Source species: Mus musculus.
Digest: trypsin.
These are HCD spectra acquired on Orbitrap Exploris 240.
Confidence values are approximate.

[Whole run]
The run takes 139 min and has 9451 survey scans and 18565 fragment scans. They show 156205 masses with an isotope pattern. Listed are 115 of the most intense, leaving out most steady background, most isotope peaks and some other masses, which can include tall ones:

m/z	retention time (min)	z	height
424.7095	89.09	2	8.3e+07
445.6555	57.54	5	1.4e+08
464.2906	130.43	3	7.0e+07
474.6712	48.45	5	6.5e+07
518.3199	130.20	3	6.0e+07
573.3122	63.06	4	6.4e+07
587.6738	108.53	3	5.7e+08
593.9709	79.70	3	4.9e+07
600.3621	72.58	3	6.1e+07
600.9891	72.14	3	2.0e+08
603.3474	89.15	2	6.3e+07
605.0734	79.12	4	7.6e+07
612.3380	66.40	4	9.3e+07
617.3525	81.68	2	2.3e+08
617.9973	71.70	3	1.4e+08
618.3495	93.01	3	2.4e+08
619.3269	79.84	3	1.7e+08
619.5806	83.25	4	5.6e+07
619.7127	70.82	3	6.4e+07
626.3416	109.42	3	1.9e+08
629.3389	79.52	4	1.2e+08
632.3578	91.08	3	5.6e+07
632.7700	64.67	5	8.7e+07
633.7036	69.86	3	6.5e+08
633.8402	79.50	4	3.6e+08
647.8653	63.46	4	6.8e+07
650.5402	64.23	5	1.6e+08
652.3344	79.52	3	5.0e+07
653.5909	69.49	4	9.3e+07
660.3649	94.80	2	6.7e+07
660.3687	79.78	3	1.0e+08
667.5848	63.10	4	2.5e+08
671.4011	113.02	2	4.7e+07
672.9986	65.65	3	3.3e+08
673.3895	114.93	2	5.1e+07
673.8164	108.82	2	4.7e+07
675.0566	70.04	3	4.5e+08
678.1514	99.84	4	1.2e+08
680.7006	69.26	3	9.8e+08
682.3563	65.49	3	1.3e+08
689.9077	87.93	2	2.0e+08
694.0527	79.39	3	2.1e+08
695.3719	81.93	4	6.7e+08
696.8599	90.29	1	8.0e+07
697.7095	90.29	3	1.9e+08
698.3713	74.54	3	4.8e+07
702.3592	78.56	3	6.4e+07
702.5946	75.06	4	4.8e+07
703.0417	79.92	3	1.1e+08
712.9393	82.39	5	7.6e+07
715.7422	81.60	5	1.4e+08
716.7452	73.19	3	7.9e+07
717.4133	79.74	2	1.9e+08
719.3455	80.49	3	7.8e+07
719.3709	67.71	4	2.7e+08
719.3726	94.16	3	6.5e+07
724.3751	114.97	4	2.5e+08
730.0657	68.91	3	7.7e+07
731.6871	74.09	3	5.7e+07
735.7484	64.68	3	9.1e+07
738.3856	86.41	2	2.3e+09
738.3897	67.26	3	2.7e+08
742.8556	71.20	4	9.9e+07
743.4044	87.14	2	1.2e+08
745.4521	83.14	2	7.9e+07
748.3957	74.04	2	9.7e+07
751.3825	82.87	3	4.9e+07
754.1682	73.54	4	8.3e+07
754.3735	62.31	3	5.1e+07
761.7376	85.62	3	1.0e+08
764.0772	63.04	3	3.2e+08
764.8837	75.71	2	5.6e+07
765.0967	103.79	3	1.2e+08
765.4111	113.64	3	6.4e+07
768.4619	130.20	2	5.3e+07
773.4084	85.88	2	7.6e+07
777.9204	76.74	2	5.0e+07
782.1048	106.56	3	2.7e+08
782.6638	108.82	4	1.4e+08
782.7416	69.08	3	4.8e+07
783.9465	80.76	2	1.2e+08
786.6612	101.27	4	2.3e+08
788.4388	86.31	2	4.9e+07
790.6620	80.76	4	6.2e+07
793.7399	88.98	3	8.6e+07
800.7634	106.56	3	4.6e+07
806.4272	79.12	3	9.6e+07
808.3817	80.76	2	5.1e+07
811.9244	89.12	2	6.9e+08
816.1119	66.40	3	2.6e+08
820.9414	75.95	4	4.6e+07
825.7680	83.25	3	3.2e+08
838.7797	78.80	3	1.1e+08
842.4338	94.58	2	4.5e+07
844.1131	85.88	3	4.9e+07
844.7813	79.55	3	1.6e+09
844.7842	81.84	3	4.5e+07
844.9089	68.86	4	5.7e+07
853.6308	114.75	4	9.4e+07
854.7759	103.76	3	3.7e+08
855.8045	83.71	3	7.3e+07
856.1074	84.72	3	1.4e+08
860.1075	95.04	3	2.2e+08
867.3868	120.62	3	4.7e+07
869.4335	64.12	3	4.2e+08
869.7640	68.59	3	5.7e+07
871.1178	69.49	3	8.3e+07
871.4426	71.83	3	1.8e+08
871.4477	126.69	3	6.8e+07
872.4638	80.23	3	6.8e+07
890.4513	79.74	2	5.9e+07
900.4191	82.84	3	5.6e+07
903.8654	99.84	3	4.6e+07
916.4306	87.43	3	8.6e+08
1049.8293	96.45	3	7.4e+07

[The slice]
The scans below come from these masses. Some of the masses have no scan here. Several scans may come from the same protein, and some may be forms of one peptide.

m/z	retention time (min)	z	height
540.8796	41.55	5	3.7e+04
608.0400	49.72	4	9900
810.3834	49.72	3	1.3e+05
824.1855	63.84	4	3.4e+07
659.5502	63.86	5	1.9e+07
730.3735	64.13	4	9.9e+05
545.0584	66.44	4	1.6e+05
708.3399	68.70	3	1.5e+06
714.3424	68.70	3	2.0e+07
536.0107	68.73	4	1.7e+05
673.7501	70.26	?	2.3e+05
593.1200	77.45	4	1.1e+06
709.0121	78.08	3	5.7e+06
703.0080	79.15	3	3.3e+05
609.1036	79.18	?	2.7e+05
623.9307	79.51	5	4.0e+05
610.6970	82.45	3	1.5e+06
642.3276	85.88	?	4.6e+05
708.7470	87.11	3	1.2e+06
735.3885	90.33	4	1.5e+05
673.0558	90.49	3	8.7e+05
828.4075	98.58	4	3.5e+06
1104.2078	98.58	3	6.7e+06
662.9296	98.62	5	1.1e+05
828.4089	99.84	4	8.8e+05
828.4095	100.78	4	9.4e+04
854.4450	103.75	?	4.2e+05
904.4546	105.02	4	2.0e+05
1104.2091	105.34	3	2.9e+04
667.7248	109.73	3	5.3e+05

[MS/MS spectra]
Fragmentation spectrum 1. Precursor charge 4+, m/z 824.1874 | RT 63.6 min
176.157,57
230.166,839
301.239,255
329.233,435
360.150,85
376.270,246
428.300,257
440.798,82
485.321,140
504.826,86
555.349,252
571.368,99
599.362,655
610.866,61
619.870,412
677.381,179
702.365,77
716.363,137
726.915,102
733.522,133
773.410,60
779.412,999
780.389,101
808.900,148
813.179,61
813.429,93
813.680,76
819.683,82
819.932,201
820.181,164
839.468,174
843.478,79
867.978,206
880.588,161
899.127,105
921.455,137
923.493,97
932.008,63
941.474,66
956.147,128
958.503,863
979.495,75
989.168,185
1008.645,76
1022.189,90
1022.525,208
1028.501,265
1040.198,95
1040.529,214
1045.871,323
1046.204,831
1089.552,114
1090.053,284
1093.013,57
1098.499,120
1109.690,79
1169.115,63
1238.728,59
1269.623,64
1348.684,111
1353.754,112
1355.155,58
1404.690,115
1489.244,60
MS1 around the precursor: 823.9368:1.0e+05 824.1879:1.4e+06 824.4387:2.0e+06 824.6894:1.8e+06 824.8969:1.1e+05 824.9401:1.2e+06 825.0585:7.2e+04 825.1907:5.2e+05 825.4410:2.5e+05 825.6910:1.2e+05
Explained peaks:
  779.412 y16^3
  958.503 b7
  230.166 tag ion
  599.362 b4
  329.233 b1
  619.870 y6^2
  1028.501 b17^2
  428.300 b2
  301.239 a1
  555.349 y5^2
  376.270 y1
  867.978 y11^2
  819.932 prec-17^4
  989.168 y22^3
  677.381 y7^2
  839.468 y10^2
  820.181 prec-17^4+i
  880.588 y3
  808.900 b13^2
  485.321 b3
  716.363 b11^2
  921.455 b15^2
  733.522 y2
  956.147 y21^3
  1353.754 y7
  899.127 y19^3
  726.915 y8^2
  780.389 b12^2
  571.368 a4
  923.493 y12-17^2
  504.826 y4^2
  360.150 int PFD
  440.798 y3^2
  819.683 prec-18^4
  843.478 b6
  1109.690 y5
  1008.645 y4
  941.474 b7-17
  932.008 y12^2
  610.866 y6-18^2
  1238.728 y6
  1093.013 b18^2
Peptide candidates:
1. [TMT6plex]-VVGNPFDSRTEQGPQVDETQFK[TMT6plex]K[TMT6plex] - 0.99
Source protein: Aldehyde dehydrogenase, mitochondrial (Aldh2, P47738)

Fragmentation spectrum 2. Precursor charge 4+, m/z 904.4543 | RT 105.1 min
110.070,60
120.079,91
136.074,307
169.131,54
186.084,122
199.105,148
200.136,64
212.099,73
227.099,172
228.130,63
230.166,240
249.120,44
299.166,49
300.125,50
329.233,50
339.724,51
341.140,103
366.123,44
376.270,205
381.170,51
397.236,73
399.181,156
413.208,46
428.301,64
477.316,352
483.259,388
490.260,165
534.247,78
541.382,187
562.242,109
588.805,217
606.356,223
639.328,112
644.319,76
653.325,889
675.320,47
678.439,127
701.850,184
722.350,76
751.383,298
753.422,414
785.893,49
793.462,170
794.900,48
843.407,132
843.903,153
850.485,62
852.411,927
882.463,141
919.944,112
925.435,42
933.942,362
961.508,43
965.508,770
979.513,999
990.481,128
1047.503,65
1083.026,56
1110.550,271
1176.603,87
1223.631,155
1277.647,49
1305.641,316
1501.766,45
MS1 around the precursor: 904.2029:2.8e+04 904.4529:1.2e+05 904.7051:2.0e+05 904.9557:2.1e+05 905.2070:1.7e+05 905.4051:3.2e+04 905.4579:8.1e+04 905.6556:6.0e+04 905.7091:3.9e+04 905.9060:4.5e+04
Explained peaks:
  979.513 y6
  852.411 b14^2
  653.325 b10^2
  965.508 b7
  753.422 y4
  483.259 b7^2
  933.942 b15^2
  477.316 y2
  1305.641 b10
  136.074 Imm-Y
  751.383 b12^2
  1110.550 y7
  230.166 tag ion
  606.356 y3
  588.805 b9^2
  376.270 y1
  541.382 b3
  701.850 b11^2
  227.099 int EP
  793.462 b5
  490.260 y6^2
  399.181 int PVSD
  1223.631 y8
  843.903 b14-17^2
  199.105 int EP-28
  882.463 y5
  843.407 b14-18^2
  990.481 b16^2
  678.439 b4
  186.084 int NA
  562.242 int PVSDY
  341.140 int PNE
  120.079 Imm-F
  1176.603 b9
  644.319 b10-18^2
  212.099 int PN
  397.236 b5^2
  1047.503 b17^2
  428.301 b2
  200.136 int IN-28
  228.130 int IN
  850.485 b6
  110.070 Imm-H
  1083.026 b18^2
  339.724 b4^2
  300.125 int NAN
  329.233 b1
  785.893 b13-18^2
  1277.647 a10
  299.166 int INA
  794.900 b13^2
  675.320 int PVSDYI
  413.208 int INAN
  1501.766 b12
  366.123 int SDY
  961.508 y6-18
  925.435 b15-17^2
Peptide candidates:
1. [TMT6plex]-VVLHDGDPNEPVSDYINANIIMPEFETK[TMT6plex] - 0.99
Source protein: Tyrosine-protein phosphatase non-receptor type 11 (Ptpn11, P35235)

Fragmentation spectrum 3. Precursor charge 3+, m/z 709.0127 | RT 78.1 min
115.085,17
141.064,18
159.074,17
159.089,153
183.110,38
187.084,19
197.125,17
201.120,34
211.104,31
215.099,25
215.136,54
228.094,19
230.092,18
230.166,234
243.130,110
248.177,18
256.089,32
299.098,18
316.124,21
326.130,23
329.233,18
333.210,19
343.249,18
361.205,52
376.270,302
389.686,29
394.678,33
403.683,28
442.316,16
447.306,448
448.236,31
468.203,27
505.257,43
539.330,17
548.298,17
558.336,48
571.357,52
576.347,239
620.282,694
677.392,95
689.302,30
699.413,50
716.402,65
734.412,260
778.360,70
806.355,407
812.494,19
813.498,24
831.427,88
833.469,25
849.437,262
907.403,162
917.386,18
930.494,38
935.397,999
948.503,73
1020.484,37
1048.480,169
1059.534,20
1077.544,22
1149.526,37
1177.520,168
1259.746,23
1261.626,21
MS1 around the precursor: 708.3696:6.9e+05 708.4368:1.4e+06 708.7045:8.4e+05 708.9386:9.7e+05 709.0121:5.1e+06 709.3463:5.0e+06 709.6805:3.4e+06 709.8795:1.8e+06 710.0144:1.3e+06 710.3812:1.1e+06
Explained peaks:
  935.397 b6
  620.282 b4
  447.306 y2
  806.355 b5
  376.270 y1
  849.437 y6
  734.412 y5
  576.347 y3
  230.166 tag ion
  1048.480 b7
  1177.520 b8
  907.403 a6
  159.089 Imm-W
  243.130 int EL
  677.392 y4
  831.427 y6-18
  948.503 y7
  778.360 a5
  716.402 y5-18
  215.136 int EL-28
  361.205 b1
  558.336 y3-18
  505.257 b3
  930.494 y7-18
  1149.526 a8
  1020.484 a7
  448.236 b2
  215.099 int VN[Deamidated]
  1077.544 y8
  316.124 int WE
  1059.534 y8-18
  333.210 a1
  141.064 int GT-18
  917.386 b6-18
  159.074 int GT
Peptide candidates:
1. [TMT6plex]-MSGDWELEVN[Deamidated]GTEAK[TMT6plex] - 0.99
Source protein: Complement component 1 Q subcomponent-binding protein, mitochondrial (C1qbp, O35658)

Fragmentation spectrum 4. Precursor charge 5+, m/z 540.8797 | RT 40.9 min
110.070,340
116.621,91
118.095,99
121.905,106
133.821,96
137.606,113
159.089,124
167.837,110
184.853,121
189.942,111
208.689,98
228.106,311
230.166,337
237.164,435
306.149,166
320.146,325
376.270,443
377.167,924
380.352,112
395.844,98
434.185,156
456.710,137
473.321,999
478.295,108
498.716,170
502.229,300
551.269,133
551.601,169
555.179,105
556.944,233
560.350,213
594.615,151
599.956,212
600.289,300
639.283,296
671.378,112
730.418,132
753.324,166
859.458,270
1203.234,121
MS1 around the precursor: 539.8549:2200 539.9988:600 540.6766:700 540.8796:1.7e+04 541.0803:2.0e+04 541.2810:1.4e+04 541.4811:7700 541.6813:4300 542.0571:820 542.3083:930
Explained peaks:
  473.321 y2
  377.167 b8^2
  376.270 y1
  237.164 y2^2
  110.070 Imm-H
  230.166 tag ion
  320.146 b7^2
  502.229 b6
  600.289 b15^3+i
  639.283 b7
  556.944 b14^3
  560.350 y3
  599.956 b15^3
  498.716 b10^2
  753.324 b8
  159.089 Imm-W
  671.378 y4-18
Peptide candidates:
1. RGGSGSHNWGTVK[TMT6plex]DELTESPK[TMT6plex] - 0.90
Source protein: SERPINE1 mRNA-binding protein 1 (Serbp1, Q9CY58)

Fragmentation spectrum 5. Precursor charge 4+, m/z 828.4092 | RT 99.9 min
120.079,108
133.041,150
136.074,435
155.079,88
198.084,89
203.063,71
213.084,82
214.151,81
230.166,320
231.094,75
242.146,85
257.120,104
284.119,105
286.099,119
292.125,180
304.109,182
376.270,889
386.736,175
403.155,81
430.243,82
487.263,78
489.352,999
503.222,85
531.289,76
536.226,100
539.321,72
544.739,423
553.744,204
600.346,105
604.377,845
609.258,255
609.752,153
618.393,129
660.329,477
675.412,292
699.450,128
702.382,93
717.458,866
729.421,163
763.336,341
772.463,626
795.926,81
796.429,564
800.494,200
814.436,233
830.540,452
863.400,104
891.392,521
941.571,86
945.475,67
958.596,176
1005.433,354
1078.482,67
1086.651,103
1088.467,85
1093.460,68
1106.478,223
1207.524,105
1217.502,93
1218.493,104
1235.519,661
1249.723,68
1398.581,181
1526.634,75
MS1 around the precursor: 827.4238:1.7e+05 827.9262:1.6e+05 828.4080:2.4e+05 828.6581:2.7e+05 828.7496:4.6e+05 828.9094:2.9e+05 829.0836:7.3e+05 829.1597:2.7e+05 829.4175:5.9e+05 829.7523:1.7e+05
Explained peaks:
  489.352 y2
  376.270 y1
  772.463 y5
  230.166 tag ion
  675.412 y4
  304.109 b3
  386.736 y5^2
  133.041 Imm-C(cam)
  618.393 y3
  286.099 b3-18
  120.079 Imm-F
  284.119 int PGE
  203.063 b2
Peptide candidates:
1. SDTLQISDLLVSESREEFVETC[Carbamidomethyl]PGELK[TMT6plex] - 0.90
Source protein: Microtubule-associated protein 2 (Map2, P20357)

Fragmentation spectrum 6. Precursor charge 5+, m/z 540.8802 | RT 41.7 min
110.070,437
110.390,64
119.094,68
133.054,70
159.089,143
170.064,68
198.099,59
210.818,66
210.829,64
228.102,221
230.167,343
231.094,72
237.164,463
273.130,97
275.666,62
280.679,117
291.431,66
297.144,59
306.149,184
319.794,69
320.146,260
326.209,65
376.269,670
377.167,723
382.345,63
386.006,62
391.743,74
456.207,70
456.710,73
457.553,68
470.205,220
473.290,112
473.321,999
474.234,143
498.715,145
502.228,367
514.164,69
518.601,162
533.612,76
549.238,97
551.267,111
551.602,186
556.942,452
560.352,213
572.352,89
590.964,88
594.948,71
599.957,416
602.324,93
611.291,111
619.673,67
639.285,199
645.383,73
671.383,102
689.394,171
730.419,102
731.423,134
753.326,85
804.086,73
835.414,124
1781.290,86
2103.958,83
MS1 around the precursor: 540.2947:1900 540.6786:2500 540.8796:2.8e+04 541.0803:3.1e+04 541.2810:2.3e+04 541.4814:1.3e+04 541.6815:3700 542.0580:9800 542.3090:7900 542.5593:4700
Same precursor as scan 4. Recurring here: that scan's b8^2, b10^2, b14^3, b15^3, y1, y2, y2^2 and y3.
Explained peaks:
  473.321 y2
  377.167 b8^2
  376.269 y1
  237.164 y2^2
  556.942 b14^3
  110.070 Imm-H
  599.957 b15^3
  502.228 b6
  230.167 tag ion
  320.146 b7^2
  470.205 b9^2
  560.352 y3
  639.285 b7
  689.394 y4
  518.601 b13^3
  498.715 b10^2
  474.234 a6
  159.089 Imm-W
  280.679 y3^2
  611.291 a7
  671.383 y4-18
  549.238 b11^2
  602.324 int K[TMT6plex]DE
  572.352 int VK[TMT6plex]D
  753.326 b8
  231.094 int TE
Peptide candidates:
1. RGGSGSHNWGTVK[TMT6plex]DELTESPK[TMT6plex] - 0.99
Source protein: SERPINE1 mRNA-binding protein 1 (Serbp1, Q9CY58)

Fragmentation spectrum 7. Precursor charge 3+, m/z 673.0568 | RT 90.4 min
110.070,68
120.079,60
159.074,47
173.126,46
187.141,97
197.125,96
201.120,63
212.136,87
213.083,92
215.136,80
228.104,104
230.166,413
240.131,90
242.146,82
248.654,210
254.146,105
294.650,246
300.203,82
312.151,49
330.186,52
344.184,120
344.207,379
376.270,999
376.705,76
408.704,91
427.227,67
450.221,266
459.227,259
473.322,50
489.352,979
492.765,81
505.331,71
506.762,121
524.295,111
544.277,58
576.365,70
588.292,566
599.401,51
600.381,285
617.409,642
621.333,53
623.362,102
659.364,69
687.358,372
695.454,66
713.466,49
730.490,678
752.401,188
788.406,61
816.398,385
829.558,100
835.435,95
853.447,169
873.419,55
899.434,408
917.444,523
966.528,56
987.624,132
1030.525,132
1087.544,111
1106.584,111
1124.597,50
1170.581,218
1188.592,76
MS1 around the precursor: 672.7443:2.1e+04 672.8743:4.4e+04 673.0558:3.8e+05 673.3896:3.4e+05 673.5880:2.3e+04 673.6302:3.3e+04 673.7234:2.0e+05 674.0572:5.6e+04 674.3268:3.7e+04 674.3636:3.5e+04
Explained peaks:
  376.270 y1
  489.352 y2
  730.490 y4
  617.409 y3
  588.292 b3
  917.444 b6
  230.166 tag ion
  899.434 b6-18
  816.398 b5
  344.207 b1
  687.358 b4
  600.381 y3-17
  1170.581 b9-18
  752.401 b5-64
  853.447 b6-64
  987.624 y7
  1030.525 b7
  1087.544 b8
  524.295 b3-64
  623.362 b4-64
  829.558 y5
  187.141 int TL-28
  197.125 int TL-18
  242.146 int LQ
  215.136 int TL
  1188.592 b9
  659.364 a4
  201.120 int TV
  788.406 a5
  966.528 b7-64
  599.401 y3-18
  1124.597 b9-64
  713.466 y4-17
  159.074 int GT
  173.126 int TV-28
Peptide candidates:
1. [TMT6plex]-NPM[Oxidation]VETLGTVLQLK[TMT6plex] - 0.99
Source protein: Tyrosine-protein phosphatase non-receptor type 11 (Ptpn11, P35235)

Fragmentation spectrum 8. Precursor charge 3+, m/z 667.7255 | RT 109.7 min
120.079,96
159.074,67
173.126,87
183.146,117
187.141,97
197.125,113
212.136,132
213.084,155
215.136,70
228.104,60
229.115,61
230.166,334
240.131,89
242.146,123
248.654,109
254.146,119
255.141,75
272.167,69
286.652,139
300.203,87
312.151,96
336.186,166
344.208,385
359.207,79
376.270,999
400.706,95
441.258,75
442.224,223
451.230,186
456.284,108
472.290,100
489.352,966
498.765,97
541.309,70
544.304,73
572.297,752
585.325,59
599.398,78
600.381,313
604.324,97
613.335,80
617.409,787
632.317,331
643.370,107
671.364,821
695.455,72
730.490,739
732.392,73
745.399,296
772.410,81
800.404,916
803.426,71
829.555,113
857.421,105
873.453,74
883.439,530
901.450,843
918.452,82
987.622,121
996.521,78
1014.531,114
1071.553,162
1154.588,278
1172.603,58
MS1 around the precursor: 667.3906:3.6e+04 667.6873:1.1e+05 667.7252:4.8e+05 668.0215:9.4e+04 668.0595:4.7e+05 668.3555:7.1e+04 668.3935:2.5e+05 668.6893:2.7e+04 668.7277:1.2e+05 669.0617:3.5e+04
Relative to scan 7, this peptide measures about 15.99 Da lighter. Shared peaks include that scan's b1, y1, y2, y3, y4, y5 and y7. Moved by the same mass: that scan's b3 to 572.297, b4 to 671.364, b5 to 800.404, b6 to 901.450, b7 to 1014.531.
Explained peaks:
  376.270 y1
  489.352 y2
  800.404 b5
  901.450 b6
  671.364 b4
  617.409 y3
  572.297 b3
  730.490 y4
  883.439 b6-18
  344.208 b1
  230.166 tag ion
  600.381 y3-17
  1154.588 b9-18
  1071.553 b8
  242.146 int LQ
  987.622 y7
  1014.531 b7
  197.125 int TL-18
  829.555 y5
  643.370 a4
  187.141 int TL-28
  772.410 a5
  599.398 y3-18
  996.521 b7-18
  441.258 b2
  873.453 a6
  544.304 a3
  215.136 int TL
  159.074 int GT
  229.115 int VE
  1172.603 b9
Peptide candidates:
1. [TMT6plex]-NPMVETLGTVLQLK[TMT6plex] - 0.99
Source protein: Tyrosine-protein phosphatase non-receptor type 11 (Ptpn11, P35235)
Likely co-fragmented peptide: [TMT6plex]-ELC[Carbamidomethyl]LPLQDAFEALPR (3+), giving y2 272.167, y4 456.284, b2 472.290, y5 585.325, b3 632.317, y6 732.392, b4 745.399, y7 803.426, y8 918.452

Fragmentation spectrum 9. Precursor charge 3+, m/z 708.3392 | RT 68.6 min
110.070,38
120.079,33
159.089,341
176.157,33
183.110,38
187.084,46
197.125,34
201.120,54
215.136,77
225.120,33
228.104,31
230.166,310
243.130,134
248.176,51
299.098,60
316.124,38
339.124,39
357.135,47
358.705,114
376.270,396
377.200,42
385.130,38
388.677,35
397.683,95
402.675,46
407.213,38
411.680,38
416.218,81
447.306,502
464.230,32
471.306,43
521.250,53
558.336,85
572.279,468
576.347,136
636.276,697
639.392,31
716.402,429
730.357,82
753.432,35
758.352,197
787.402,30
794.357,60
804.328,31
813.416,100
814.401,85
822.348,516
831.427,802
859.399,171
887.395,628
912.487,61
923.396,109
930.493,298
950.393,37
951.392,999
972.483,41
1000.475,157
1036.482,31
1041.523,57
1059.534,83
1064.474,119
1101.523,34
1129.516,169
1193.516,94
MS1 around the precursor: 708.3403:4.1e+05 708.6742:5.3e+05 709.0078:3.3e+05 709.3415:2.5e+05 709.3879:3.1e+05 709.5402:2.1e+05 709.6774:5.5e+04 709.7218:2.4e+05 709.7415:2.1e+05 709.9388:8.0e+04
Compared with scan 3, this peptide measures about 2.02 Da lighter. Shared peaks include that scan's y1, y2 and y3.
Explained peaks:
  951.392 b6
  831.427 y6
  636.276 b4
  887.395 b6-64
  822.348 b5
  447.306 y2
  572.279 b4-64
  716.402 y5-18
  376.270 y1
  159.089 Imm-W
  230.166 tag ion
  930.493 y7
  758.352 b5-64
  1129.516 b8-64
  1000.475 b7-64
  576.347 y3
  243.130 int EL
  1064.474 b7
  358.705 y5-18^2
  923.396 a6
  813.416 y6-18
  1193.516 b8
  814.401 y6-17
  558.336 y3-18
  1059.534 y8
  416.218 y6^2
  215.136 int EL-28
  912.487 y7-18
  794.357 a5
  1041.523 y8-18
  521.250 b3
  377.200 b1
  407.213 y6-18^2
  385.130 int N[Ammonia-loss]GTE
  316.124 int WE
  225.120 int EL-18
  464.230 b2
  1036.482 a7
Peptide candidates:
1. [TMT6plex]-M[Oxidation]SGDWELEVN[Ammonia-loss]GTEAK[TMT6plex] - 0.70
Source protein: Complement component 1 Q subcomponent-binding protein, mitochondrial (C1qbp, O35658), if the peptide is right

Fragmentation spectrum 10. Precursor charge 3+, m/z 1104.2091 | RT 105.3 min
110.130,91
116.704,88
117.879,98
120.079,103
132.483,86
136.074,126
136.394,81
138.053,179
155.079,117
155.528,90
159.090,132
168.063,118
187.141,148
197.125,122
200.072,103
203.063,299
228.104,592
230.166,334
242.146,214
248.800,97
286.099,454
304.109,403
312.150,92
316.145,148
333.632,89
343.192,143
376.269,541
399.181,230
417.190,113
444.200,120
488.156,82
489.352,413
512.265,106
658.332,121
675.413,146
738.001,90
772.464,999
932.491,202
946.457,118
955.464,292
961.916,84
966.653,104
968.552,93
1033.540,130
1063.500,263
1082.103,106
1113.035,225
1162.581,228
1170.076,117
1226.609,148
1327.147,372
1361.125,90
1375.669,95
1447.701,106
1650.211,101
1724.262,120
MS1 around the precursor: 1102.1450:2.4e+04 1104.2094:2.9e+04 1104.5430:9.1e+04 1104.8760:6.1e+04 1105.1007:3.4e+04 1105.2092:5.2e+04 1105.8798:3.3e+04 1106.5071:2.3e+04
Same neutral mass as scan 5, at another charge, but 5 min later. Recurring here: that scan's b2, b3, y1, y2, y4 and y5.
Explained peaks:
  772.464 y5
  376.269 y1
  286.099 b3-18
  489.352 y2
  304.109 b3
  1327.147 y21^2
  230.166 tag ion
  203.063 b2
  955.464 y14^2
  1063.500 y16^2
  399.181 b4-18
  1162.581 y8
  1113.035 y17^2
  242.146 int LQ
  932.491 y6
  316.145 int ISD
  675.413 y4
  343.192 int TLQ
  1033.540 y7
  658.332 b6
  444.200 int QISD
  946.457 y14-18^2
  155.079 int PG
  417.190 b4
  1447.701 y23^2
  120.079 Imm-F
Peptide candidates:
1. SDTLQISDLLVSESREEFVETC[Carbamidomethyl]PGELK[TMT6plex] - 0.99
Source protein: Microtubule-associated protein 2 (Map2, P20357)

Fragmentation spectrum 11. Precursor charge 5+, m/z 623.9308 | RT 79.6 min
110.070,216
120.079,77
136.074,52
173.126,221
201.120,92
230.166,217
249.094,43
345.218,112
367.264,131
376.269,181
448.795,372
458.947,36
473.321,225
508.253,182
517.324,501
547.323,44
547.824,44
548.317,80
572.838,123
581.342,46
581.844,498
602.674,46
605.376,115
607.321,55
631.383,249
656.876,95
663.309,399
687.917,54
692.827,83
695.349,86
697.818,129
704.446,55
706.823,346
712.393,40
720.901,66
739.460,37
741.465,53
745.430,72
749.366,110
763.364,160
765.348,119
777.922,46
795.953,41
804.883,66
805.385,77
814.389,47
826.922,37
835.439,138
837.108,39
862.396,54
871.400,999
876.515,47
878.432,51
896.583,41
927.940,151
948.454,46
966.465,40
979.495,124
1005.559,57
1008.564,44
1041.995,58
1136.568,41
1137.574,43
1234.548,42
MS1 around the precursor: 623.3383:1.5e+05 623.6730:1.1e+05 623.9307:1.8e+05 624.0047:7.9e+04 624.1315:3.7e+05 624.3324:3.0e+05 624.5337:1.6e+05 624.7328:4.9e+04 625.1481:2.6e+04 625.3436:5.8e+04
Explained peaks:
  871.400 b14^2
  517.324 y4^2
  581.844 y5^2
  663.309 b10^2
  448.795 y3^2
  706.823 b11^2
  631.383 y6^2
  173.126 int SL-28
  230.166 tag ion
  110.070 Imm-H
  508.253 b2
  376.269 y1
  763.364 b12^2
  927.940 b15^2
  367.264 y2^2
  697.818 b11-18^2
  572.838 y5-18^2
  345.218 y4^3
  201.120 int SL
  120.079 Imm-F
  805.385 b13-18^2+i
  745.430 y8^2
  804.883 b13-18^2
  1041.995 b17^2
  607.321 b3
  862.396 b14-18^2
  687.917 y7^2
  136.074 Imm-Y
  795.953 y9^2
  896.583 y3
  837.108 y18^3
  458.947 y7^3
Peptide candidates:
1. [TMT6plex]-YDVGGGERFDSLTDLVEHYK[TMT6plex]K[TMT6plex] - 0.99
Source protein: Tyrosine-protein phosphatase non-receptor type 11 (Ptpn11, P35235)

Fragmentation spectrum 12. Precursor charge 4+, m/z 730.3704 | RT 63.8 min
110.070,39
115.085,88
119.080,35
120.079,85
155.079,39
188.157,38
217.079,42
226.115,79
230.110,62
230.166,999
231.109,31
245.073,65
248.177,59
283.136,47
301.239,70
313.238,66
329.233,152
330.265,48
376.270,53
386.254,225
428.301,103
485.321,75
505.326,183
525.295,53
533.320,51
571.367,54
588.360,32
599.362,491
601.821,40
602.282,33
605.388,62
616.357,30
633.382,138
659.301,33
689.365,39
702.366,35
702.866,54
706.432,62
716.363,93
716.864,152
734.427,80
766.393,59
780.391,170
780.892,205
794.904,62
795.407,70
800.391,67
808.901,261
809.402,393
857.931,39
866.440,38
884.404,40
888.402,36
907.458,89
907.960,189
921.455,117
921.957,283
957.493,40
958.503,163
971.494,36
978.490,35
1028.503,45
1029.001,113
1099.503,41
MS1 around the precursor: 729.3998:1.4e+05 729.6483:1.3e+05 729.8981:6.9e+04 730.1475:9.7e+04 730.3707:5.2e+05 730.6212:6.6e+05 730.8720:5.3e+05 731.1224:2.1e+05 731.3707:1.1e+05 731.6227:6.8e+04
Explained peaks: none
Peptide candidates: unknown

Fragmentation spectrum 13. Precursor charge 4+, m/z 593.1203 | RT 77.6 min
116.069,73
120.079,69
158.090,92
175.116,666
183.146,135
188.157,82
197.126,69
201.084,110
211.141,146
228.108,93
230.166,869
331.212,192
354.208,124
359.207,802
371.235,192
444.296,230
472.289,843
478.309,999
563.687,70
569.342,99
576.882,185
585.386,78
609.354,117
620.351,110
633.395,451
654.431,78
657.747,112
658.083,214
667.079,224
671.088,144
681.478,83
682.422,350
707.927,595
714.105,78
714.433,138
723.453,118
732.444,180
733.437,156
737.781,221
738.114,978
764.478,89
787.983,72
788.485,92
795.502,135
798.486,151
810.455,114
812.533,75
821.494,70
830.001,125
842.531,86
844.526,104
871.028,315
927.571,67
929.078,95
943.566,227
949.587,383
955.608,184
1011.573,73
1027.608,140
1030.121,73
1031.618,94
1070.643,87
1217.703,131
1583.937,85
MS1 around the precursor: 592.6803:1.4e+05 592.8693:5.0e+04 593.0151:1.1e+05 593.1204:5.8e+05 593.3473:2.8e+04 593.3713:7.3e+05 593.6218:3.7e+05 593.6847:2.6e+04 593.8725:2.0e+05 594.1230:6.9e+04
Explained peaks:
  478.309 y6^2
  230.166 tag ion
  472.289 b2
  359.207 b1
  175.116 y1
  707.927 b8^2
  633.395 y12^3
  949.587 y12^2
  682.422 b4
  444.296 a2
  943.566 int PIIK[TMT6plex]FD
  667.079 b11^3
  371.235 y3
  331.212 a1
  576.882 b6^2
  955.608 y6
  733.437 int IK[TMT6plex]FD
  211.141 int IP
  671.088 y13^3
  183.146 int IP-28
  795.502 b5
  1217.703 y8
  354.208 y3-17
  609.354 y8^2
  620.351 int K[TMT6plex]FD
  844.526 y10^2
  569.342 b3
  788.485 y9^2+i
  158.090 y1-17
  764.478 b9^2
  1070.643 y7
  842.531 y5
  681.478 int PIIK[TMT6plex]
  654.431 a4
  585.386 int LNK[TMT6plex]
  787.983 y9^2
  821.494 b10^2
  197.126 int PV
  120.079 Imm-F
Peptide candidates:
1. [TMT6plex]-EIPIIK[TMT6plex]FDLNK[TMT6plex]PVR - 0.99
Source protein: Rabankyrin-5 (Ankfy1, Q810B6)

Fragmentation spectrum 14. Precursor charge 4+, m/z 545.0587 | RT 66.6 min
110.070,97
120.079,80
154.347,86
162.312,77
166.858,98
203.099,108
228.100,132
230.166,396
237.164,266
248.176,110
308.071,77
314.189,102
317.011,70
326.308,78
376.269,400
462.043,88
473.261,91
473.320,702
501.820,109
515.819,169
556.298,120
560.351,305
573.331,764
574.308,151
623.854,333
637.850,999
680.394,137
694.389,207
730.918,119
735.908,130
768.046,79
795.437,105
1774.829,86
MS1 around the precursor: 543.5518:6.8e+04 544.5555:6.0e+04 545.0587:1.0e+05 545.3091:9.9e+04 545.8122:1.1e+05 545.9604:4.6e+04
Compared with scan 4, the neutral mass is about 523.16 Da lighter. Shared peaks include that scan's y1, y2, y2^2 and y3.
Explained peaks:
  637.850 b7^2
  573.331 b6^2
  473.320 y2
  376.269 y1
  230.166 tag ion
  560.351 y3
  237.164 y2^2
  694.389 b8^2
  515.819 b5^2
  574.308 b3
  735.908 b9-18^2
  556.298 b3-18
  473.261 b2
Peptide candidates:
1. [TMT6plex]-WGTVK[TMT6plex]DELTESPK[TMT6plex] - 0.99
Source protein: SERPINE1 mRNA-binding protein 1 (Serbp1, Q9CY58)

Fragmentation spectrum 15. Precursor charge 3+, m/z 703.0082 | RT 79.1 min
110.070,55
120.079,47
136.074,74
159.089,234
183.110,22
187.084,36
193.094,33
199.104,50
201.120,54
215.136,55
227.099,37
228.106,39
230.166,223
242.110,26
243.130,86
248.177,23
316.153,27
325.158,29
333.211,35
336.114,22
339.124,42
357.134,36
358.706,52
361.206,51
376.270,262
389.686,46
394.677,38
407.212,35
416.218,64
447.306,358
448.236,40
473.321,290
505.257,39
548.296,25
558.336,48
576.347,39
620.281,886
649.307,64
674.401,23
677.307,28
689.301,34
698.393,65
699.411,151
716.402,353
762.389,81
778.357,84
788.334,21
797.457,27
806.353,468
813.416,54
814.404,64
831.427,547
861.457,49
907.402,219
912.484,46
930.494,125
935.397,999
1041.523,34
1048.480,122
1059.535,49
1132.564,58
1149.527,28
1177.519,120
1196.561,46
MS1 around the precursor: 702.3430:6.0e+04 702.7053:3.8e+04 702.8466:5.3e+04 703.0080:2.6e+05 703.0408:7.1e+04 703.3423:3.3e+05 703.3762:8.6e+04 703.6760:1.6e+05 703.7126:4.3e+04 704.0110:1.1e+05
Relative to scan 3, this peptide measures about 18.01 Da lighter. Shared peaks include that scan's b4, b5, b6, b7, b8, y1, y2 and y3. Shifted by that mass: scan 3's y6 to 831.427, y7 to 930.494, y8 to 1059.535.
Explained peaks:
  935.397 b6
  620.281 b4
  831.427 y6
  806.353 b5
  447.306 y2
  716.402 y5-18
  376.270 y1
  159.089 Imm-W
  230.166 tag ion
  907.402 a6
  930.494 y7
  1048.480 b7
  1177.519 b8
  243.130 int EL
  416.218 y6^2
  814.404 y6-17
  215.136 int EL-28
  813.416 y6-18
  358.706 y5-18^2
  361.206 b1
  1059.535 y8
  558.336 y3-18
  912.484 y7-18
  448.236 b2
  505.257 b3
  576.347 y3
  333.211 a1
  407.212 y6-18^2
  1041.523 y8-18
  1149.527 a8
Peptide candidates:
1. [TMT6plex]-MSGDWELEVN[Ammonia-loss]GTEAK[TMT6plex] - 0.70
Source protein: Complement component 1 Q subcomponent-binding protein, mitochondrial (C1qbp, O35658), if the peptide is right

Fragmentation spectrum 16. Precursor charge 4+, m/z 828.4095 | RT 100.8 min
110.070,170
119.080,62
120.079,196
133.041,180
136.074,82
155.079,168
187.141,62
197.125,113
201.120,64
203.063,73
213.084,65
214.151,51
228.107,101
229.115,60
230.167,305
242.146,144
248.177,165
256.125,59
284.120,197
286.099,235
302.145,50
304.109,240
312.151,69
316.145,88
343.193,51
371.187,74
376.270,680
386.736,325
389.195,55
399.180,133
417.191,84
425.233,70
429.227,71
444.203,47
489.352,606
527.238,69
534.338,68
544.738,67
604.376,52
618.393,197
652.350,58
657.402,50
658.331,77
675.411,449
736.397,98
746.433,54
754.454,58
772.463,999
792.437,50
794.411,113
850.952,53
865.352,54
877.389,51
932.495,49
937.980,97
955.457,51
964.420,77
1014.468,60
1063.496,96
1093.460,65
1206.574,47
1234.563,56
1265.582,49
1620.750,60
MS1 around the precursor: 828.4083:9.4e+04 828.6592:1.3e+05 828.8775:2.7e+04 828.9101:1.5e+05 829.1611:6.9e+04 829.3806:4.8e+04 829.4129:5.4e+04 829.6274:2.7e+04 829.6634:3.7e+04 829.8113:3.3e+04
The same precursor as scan 5. Recurring here: scan 5's b2, b3, y1, y2, y3, y4, y5 and y5^2.
Explained peaks:
  772.463 y5
  376.270 y1
  489.352 y2
  675.411 y4
  386.736 y5^2
  230.167 tag ion
  304.109 b3
  286.099 b3-18
  618.393 y3
  284.120 int PGE
  120.079 Imm-F
  133.041 Imm-C(cam)
  155.079 int PG
  242.146 int LQ
  399.180 b4-18
  1063.496 y16^2
  316.145 int ISD
  417.191 b4
  658.331 b6
  203.063 b2
  429.227 int ISDL
  527.238 b5-18
  201.120 int IS
  229.115 int DL
  754.454 y5-18
  389.195 a4
  343.193 int TLQ
  955.457 b9-18
  214.151 int LQ-28
  657.402 y4-18
  932.495 y6
  444.203 int QISD
Peptide candidates:
1. SDTLQISDLLVSESREEFVETC[Carbamidomethyl]PGELK[TMT6plex] - 0.90
Source protein: Microtubule-associated protein 2 (Map2, P20357)

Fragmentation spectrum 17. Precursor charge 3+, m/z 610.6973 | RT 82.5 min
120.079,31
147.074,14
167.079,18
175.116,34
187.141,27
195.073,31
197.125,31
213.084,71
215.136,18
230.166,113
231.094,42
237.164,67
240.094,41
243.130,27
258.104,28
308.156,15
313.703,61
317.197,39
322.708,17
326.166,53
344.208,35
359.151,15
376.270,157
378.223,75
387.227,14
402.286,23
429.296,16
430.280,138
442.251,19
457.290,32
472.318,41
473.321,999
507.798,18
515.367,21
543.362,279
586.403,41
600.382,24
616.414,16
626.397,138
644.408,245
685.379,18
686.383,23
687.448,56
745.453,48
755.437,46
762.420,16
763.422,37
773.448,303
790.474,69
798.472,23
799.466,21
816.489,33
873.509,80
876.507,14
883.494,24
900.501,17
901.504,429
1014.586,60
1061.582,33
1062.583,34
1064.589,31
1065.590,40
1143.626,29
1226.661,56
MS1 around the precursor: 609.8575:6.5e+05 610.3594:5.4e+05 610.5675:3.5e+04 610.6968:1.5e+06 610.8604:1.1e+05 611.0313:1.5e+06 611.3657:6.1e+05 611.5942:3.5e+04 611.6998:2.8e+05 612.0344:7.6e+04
Explained peaks:
  473.321 y2
  901.504 b6
  773.448 b5
  543.362 b3
  644.408 b4
  376.270 y1
  430.280 b2
  626.397 b4-18
  230.166 tag ion
  873.509 a6
  213.084 int TE-18
  237.164 y2^2
  1014.586 b7
  687.448 y4
  1226.661 b9-18
  745.453 a5
  755.437 b5-18
  231.094 int TE
  240.094 int EQ-18
  586.403 y3
  317.197 b1
  816.489 y5
  197.125 int LT-18
  1143.626 b8
  258.104 int EQ
  187.141 int LT-28
  243.130 int LE
  883.494 b6-18
  798.472 y5-18
  402.286 a2
  515.367 a3
  799.466 y5-17
  215.136 int LT
  616.414 a4
  359.151 int TEQ
Peptide candidates:
1. [TMT6plex]-SILTEQLETIPK[TMT6plex] - 0.99
Source protein: Microtubule-associated protein 2 (Map2, P20357)

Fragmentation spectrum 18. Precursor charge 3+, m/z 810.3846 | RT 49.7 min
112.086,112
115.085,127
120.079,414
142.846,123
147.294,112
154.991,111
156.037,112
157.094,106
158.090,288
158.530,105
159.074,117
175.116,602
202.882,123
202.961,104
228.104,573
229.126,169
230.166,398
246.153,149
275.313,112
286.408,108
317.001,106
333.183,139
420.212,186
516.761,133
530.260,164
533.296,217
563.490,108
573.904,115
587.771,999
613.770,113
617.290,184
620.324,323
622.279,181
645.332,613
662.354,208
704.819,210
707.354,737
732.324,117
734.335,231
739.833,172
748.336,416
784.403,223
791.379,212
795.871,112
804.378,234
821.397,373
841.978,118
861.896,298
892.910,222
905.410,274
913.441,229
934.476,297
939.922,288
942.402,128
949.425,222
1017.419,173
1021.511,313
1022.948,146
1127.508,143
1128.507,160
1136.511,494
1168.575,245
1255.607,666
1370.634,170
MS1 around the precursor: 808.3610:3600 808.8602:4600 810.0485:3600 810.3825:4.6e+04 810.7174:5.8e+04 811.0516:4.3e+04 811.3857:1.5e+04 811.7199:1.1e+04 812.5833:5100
Explained peaks:
  587.771 b9^2
  707.354 y7
  1255.607 y12
  645.332 b5
  175.116 y1
  748.336 b12^2
  120.079 Imm-F
  230.166 tag ion
  821.397 y8
  620.324 y6
  1021.511 y10
  861.896 b14^2
  934.476 y9
  158.090 y1-17
  939.922 b16-18^2
  905.410 b15^2
  1168.575 y11
  804.378 prec-18^3
  913.441 b7-17
  784.403 b6-17
  892.910 y16^2
  533.296 y5
  704.819 b11^2
  420.212 y4
  622.279 b10-18^2
  1370.634 y13
  229.126 y2-17
  530.260 b8^2
  246.153 y2
  333.183 y3
  159.074 int SA
  112.086 Imm-R-17
  795.871 b13-18^2
Peptide candidates:
1. [TMT6plex]-GVSGDREEN[Deamidated]SFSLNSSISSAR - 0.99
Source protein: Microtubule-associated protein 2 (Map2, P20357)

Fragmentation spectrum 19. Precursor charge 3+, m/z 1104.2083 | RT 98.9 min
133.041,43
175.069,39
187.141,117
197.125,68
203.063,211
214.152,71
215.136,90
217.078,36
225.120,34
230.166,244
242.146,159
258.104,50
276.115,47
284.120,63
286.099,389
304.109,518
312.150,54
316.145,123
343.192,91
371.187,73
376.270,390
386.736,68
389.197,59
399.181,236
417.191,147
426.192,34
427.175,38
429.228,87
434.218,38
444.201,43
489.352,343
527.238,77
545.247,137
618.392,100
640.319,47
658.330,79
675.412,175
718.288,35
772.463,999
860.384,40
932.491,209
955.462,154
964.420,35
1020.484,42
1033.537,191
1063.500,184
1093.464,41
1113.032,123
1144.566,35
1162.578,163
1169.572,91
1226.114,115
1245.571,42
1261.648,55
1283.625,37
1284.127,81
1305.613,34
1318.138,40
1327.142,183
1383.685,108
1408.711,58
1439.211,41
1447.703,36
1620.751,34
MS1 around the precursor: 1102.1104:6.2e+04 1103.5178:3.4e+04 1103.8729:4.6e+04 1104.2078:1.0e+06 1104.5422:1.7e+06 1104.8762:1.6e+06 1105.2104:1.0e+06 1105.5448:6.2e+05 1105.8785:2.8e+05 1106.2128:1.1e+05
Same precursor as scan 10, but 6 min earlier. The peaks in common include that scan's y6, y7, y8, y14^2, y16^2, y17^2, y21^2 and y23^2.
Explained peaks:
  772.463 y5
  304.109 b3
  376.270 y1
  286.099 b3-18
  489.352 y2
  230.166 tag ion
  399.181 b4-18
  203.063 b2
  932.491 y6
  1033.537 y7
  1063.500 y16^2
  1327.142 y21^2
  675.412 y4
  1162.578 y8
  242.146 int LQ
  955.462 y14^2
  417.191 b4
  545.247 b5
  1113.032 y17^2
  316.145 int ISD
  187.141 int TL-28
  1226.114 y19^2
  1383.685 y22^2
  618.392 y3
  1169.572 y18^2
  343.192 int TLQ
  215.136 int TL
  429.228 int ISDL
  1284.127 y20^2+i
  658.330 b6
  527.238 b5-18
  214.152 int LQ-28
  197.125 int TL-18
  386.736 y5^2
  284.120 int PGE
  389.197 a4
  1408.711 y10
  1261.648 y9
  640.319 b6-18
  276.115 a3
  133.041 Imm-C(cam)
  444.201 int QISD
  1439.211 y23-17^2
  1318.138 y21-18^2
  860.384 b8
  175.069 a2
  1283.625 y20^2
  217.078 int DT
  1447.703 y23^2
  1144.566 y8-18
Peptide candidates:
1. SDTLQISDLLVSESREEFVETC[Carbamidomethyl]PGELK[TMT6plex] - 0.99
Source protein: Microtubule-associated protein 2 (Map2, P20357)

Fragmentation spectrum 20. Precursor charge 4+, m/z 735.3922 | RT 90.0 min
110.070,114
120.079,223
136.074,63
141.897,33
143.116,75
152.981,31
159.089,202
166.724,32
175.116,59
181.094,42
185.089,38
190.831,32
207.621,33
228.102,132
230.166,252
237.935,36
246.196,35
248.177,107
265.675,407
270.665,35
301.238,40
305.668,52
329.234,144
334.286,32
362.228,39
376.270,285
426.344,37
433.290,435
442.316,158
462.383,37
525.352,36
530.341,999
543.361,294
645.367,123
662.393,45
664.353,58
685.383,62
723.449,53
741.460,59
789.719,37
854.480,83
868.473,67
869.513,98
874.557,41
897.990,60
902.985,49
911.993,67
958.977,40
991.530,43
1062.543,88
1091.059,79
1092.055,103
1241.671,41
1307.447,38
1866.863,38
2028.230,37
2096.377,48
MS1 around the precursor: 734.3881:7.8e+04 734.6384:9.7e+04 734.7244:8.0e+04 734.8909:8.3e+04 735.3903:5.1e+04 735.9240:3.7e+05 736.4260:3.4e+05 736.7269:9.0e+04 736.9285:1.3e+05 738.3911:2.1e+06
Explained peaks:
  530.341 y3
  433.290 y2
  265.675 y3^2
  376.270 y1
  230.166 tag ion
  120.079 Imm-F
  329.234 b1
  868.473 y13^2
  136.074 Imm-Y
  991.530 y15^2
  301.238 a1
Peptide candidates:
1. [TMT6plex]-VEREDVVFLYLIEMDSQLPGK[TMT6plex] - 0.90
Source protein: Rabankyrin-5 (Ankfy1, Q810B6)

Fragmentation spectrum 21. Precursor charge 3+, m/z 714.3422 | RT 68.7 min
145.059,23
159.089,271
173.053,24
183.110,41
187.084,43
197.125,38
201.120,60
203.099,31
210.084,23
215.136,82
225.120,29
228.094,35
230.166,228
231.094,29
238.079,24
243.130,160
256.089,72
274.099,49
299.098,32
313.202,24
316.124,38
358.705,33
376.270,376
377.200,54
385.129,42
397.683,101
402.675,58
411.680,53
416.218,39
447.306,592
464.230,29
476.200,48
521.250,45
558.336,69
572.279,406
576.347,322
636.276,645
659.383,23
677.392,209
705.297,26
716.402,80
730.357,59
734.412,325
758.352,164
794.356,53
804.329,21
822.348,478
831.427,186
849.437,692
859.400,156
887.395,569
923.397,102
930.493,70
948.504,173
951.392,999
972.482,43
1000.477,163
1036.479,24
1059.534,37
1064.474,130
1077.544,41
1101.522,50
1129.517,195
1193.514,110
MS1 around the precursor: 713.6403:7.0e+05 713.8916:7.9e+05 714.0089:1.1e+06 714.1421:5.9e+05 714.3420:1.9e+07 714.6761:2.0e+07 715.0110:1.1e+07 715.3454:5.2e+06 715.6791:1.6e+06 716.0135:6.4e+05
Against scan 3, this peptide measures about 15.99 Da heavier. Recurring here: that scan's y1, y2, y3, y4, y5, y6, y7 and y8. Moved by the same mass: scan 3's b1 to 377.200, b2 to 464.230, b3 to 521.250, b4 to 636.276, b5 to 822.348.
Explained peaks:
  951.392 b6
  849.437 y6
  636.276 b4
  447.306 y2
  887.395 b6-64
  822.348 b5
  572.279 b4-64
  376.270 y1
  734.412 y5
  576.347 y3
  159.089 Imm-W
  230.166 tag ion
  677.392 y4
  1129.517 b8-64
  831.427 y6-18
  948.504 y7
  758.352 b5-64
  1000.477 b7-64
  243.130 int EL
  1064.474 b7
  1193.514 b8
  923.397 a6
  215.136 int EL-28
  716.402 y5-18
  256.089 int N[Deamidated]GT-18
  930.493 y7-18
  558.336 y3-18
  377.200 b1
  794.356 a5
  274.099 int N[Deamidated]GT
  521.250 b3
  1077.544 y8
  416.218 y6-18^2
  316.124 int WE
  1059.534 y8-18
  358.705 y5-18^2
  203.099 int TE-28
  231.094 int TE
  225.120 int EL-18
  464.230 b2
  1036.479 a7
  173.053 int GD
  145.059 int SG
  659.383 y4-18
Peptide candidates:
1. [TMT6plex]-M[Oxidation]SGDWELEVN[Deamidated]GTEAK[TMT6plex] - 0.99
Source protein: Complement component 1 Q subcomponent-binding protein, mitochondrial (C1qbp, O35658)

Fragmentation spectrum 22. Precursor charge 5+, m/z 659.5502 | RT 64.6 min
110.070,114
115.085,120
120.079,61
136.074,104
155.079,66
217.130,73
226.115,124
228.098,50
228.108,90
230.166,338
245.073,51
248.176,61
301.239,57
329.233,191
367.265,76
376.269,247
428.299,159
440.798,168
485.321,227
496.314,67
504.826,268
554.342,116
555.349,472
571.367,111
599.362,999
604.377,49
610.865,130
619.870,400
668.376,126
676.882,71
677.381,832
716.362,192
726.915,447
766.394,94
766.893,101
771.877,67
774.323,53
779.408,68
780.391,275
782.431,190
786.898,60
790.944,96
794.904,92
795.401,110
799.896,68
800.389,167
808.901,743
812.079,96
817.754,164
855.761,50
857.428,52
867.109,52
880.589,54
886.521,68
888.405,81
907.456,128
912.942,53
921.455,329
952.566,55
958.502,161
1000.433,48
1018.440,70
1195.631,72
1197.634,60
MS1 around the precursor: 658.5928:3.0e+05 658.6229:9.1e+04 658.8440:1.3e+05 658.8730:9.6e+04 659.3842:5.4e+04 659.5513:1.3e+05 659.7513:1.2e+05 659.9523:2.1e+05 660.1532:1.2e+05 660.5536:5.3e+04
Same neutral mass as scan 1, in a different charge state. Recurring here: that scan's y3, y3^2, y4^2, y5^2, y6^2, y7^2, y8^2 and y16^3.
Explained peaks:
  599.362 b4
  677.381 y7^2
  808.901 b13^2
  555.349 y5^2
  726.915 y8^2
  619.870 y6^2
  230.166 tag ion
  921.455 b15^2
  780.391 b12^2
  504.826 y4^2
  376.269 y1
  485.321 b3
  716.362 b11^2
  329.233 b1
  782.431 y9-17^2
  440.798 y3^2
  800.389 b13-17^2
  817.754 y17^3
  958.502 b7
  428.299 b2
  610.865 y6-18^2
  668.376 y7-18^2
  226.115 int PQ
  571.367 a4
  790.944 y9^2
  367.265 y2^2
  799.896 b13-18^2
  779.408 y16^3
  496.314 y4-17^2
  771.877 b12-17^2
  155.079 int GP
  120.079 Imm-F
  301.239 a1
  880.589 y3
  912.942 b15-17^2
  857.428 b14^2
  245.073 int DE
Peptide candidates:
1. [TMT6plex]-VVGNPFDSRTEQGPQVDETQFK[TMT6plex]K[TMT6plex] - 0.99
Source protein: Aldehyde dehydrogenase, mitochondrial (Aldh2, P47738)

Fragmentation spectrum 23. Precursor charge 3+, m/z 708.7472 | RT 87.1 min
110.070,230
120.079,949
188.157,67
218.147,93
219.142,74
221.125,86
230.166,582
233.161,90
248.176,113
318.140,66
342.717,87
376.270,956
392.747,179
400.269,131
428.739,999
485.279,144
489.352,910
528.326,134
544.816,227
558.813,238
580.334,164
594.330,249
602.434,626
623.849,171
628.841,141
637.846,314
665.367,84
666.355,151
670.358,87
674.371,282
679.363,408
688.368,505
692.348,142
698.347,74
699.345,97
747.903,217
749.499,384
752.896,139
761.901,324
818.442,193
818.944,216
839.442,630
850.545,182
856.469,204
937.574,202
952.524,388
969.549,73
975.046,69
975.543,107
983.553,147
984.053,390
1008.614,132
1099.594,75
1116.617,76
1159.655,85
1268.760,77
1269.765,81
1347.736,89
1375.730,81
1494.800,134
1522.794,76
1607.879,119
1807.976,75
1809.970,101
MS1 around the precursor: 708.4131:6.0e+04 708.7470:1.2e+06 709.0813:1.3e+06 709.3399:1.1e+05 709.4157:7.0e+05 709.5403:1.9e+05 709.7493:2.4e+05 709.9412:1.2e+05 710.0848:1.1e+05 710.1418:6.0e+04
Explained peaks:
  428.739 b6^2
  376.270 y1
  120.079 Imm-F
  489.352 y2
  839.442 b6-17
  602.434 y3
  230.166 tag ion
  688.368 b11^2
  679.363 b11-18^2
  952.524 b7-17
  749.499 y4
  761.901 b12^2
  637.846 b10^2
  594.330 b9^2
  558.813 b8^2
  818.944 b13^2+i
  856.469 b6
  937.574 y6
  818.442 b13^2
  850.545 y5
  485.279 b7^2
  628.841 b10-18^2
  752.896 b12-18^2
  1494.800 a12
  528.326 b3
  1008.614 y7
  400.269 b2
  1347.736 a11
  342.717 b4^2
  1375.730 b11
  1269.765 y9+i
  1268.760 y9
  1522.794 b12
  1116.617 b8
  1099.594 b8-17
  969.549 b7
Peptide candidates:
1. [TMT6plex]-GIQRGDLFASTFLIK[TMT6plex] - 0.99
Source protein: Rabankyrin-5 (Ankfy1, Q810B6)

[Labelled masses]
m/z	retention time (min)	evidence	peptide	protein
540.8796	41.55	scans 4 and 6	RGGSGSHNWGTVK[TMT6plex]DELTESPK[TMT6plex]	Serbp1
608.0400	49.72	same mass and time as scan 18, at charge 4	[TMT6plex]-GVSGDREEN[Deamidated]SFSLNSSISSAR	Map2
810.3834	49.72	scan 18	[TMT6plex]-GVSGDREEN[Deamidated]SFSLNSSISSAR	Map2
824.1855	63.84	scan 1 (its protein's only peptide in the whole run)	[TMT6plex]-VVGNPFDSRTEQGPQVDETQFK[TMT6plex]K[TMT6plex]	Aldh2 (rests on one peptide)
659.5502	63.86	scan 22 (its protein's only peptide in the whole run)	[TMT6plex]-VVGNPFDSRTEQGPQVDETQFK[TMT6plex]K[TMT6plex]	Aldh2 (rests on one peptide)
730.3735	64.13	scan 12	unknown	-
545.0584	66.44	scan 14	[TMT6plex]-WGTVK[TMT6plex]DELTESPK[TMT6plex]	Serbp1
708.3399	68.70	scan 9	[TMT6plex]-M[Oxidation]SGDWELEVN[Ammonia-loss]GTEAK[TMT6plex] (uncertain)	C1qbp, if the peptide is right
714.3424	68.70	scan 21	[TMT6plex]-M[Oxidation]SGDWELEVN[Deamidated]GTEAK[TMT6plex]	C1qbp
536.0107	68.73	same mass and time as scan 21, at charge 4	[TMT6plex]-M[Oxidation]SGDWELEVN[Deamidated]GTEAK[TMT6plex]	C1qbp
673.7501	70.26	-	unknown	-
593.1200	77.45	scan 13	[TMT6plex]-EIPIIK[TMT6plex]FDLNK[TMT6plex]PVR	Ankfy1
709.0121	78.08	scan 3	[TMT6plex]-MSGDWELEVN[Deamidated]GTEAK[TMT6plex]	C1qbp
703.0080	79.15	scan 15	[TMT6plex]-MSGDWELEVN[Ammonia-loss]GTEAK[TMT6plex] (uncertain)	C1qbp, if the peptide is right
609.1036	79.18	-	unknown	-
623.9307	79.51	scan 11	[TMT6plex]-YDVGGGERFDSLTDLVEHYK[TMT6plex]K[TMT6plex]	Ptpn11
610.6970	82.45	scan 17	[TMT6plex]-SILTEQLETIPK[TMT6plex]	Map2
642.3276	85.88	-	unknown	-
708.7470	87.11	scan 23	[TMT6plex]-GIQRGDLFASTFLIK[TMT6plex]	Ankfy1
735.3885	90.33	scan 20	[TMT6plex]-VEREDVVFLYLIEMDSQLPGK[TMT6plex]	Ankfy1
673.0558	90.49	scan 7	[TMT6plex]-NPM[Oxidation]VETLGTVLQLK[TMT6plex]	Ptpn11
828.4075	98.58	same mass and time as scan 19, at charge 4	SDTLQISDLLVSESREEFVETC[Carbamidomethyl]PGELK[TMT6plex]	Map2
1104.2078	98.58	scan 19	SDTLQISDLLVSESREEFVETC[Carbamidomethyl]PGELK[TMT6plex]	Map2
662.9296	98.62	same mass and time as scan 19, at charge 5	SDTLQISDLLVSESREEFVETC[Carbamidomethyl]PGELK[TMT6plex]	Map2
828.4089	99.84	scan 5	SDTLQISDLLVSESREEFVETC[Carbamidomethyl]PGELK[TMT6plex]	Map2
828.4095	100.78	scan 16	SDTLQISDLLVSESREEFVETC[Carbamidomethyl]PGELK[TMT6plex]	Map2
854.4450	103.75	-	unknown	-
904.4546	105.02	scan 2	[TMT6plex]-VVLHDGDPNEPVSDYINANIIMPEFETK[TMT6plex]	Ptpn11
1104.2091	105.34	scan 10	SDTLQISDLLVSESREEFVETC[Carbamidomethyl]PGELK[TMT6plex]	Map2
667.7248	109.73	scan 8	[TMT6plex]-NPMVETLGTVLQLK[TMT6plex]	Ptpn11

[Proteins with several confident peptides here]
- Scans 2, 7, 8 and 11: 3 peptides of Tyrosine-protein phosphatase non-receptor type 11 (Ptpn11, P35235). These scans cover residues 179-213 and 290-317 of its 593 residues.
- Scans 4, 6 and 14: 2 peptides of SERPINE1 mRNA-binding protein 1 (Serbp1, Q9CY58). These scans cover residues 216-236 of its 407 residues.
- Scans 5, 10, 16, 17, 18 and 19: 3 peptides of Microtubule-associated protein 2 (Map2, P20357). These scans cover residues 1258-1284, 1403-1414 and 1558-1578 of its 1828 residues.
- Scans 13, 20 and 23: 3 peptides of Rabankyrin-5 (Ankfy1, Q810B6). These scans cover residues 228-248, 296-310 and 1141-1154 of its 1169 residues.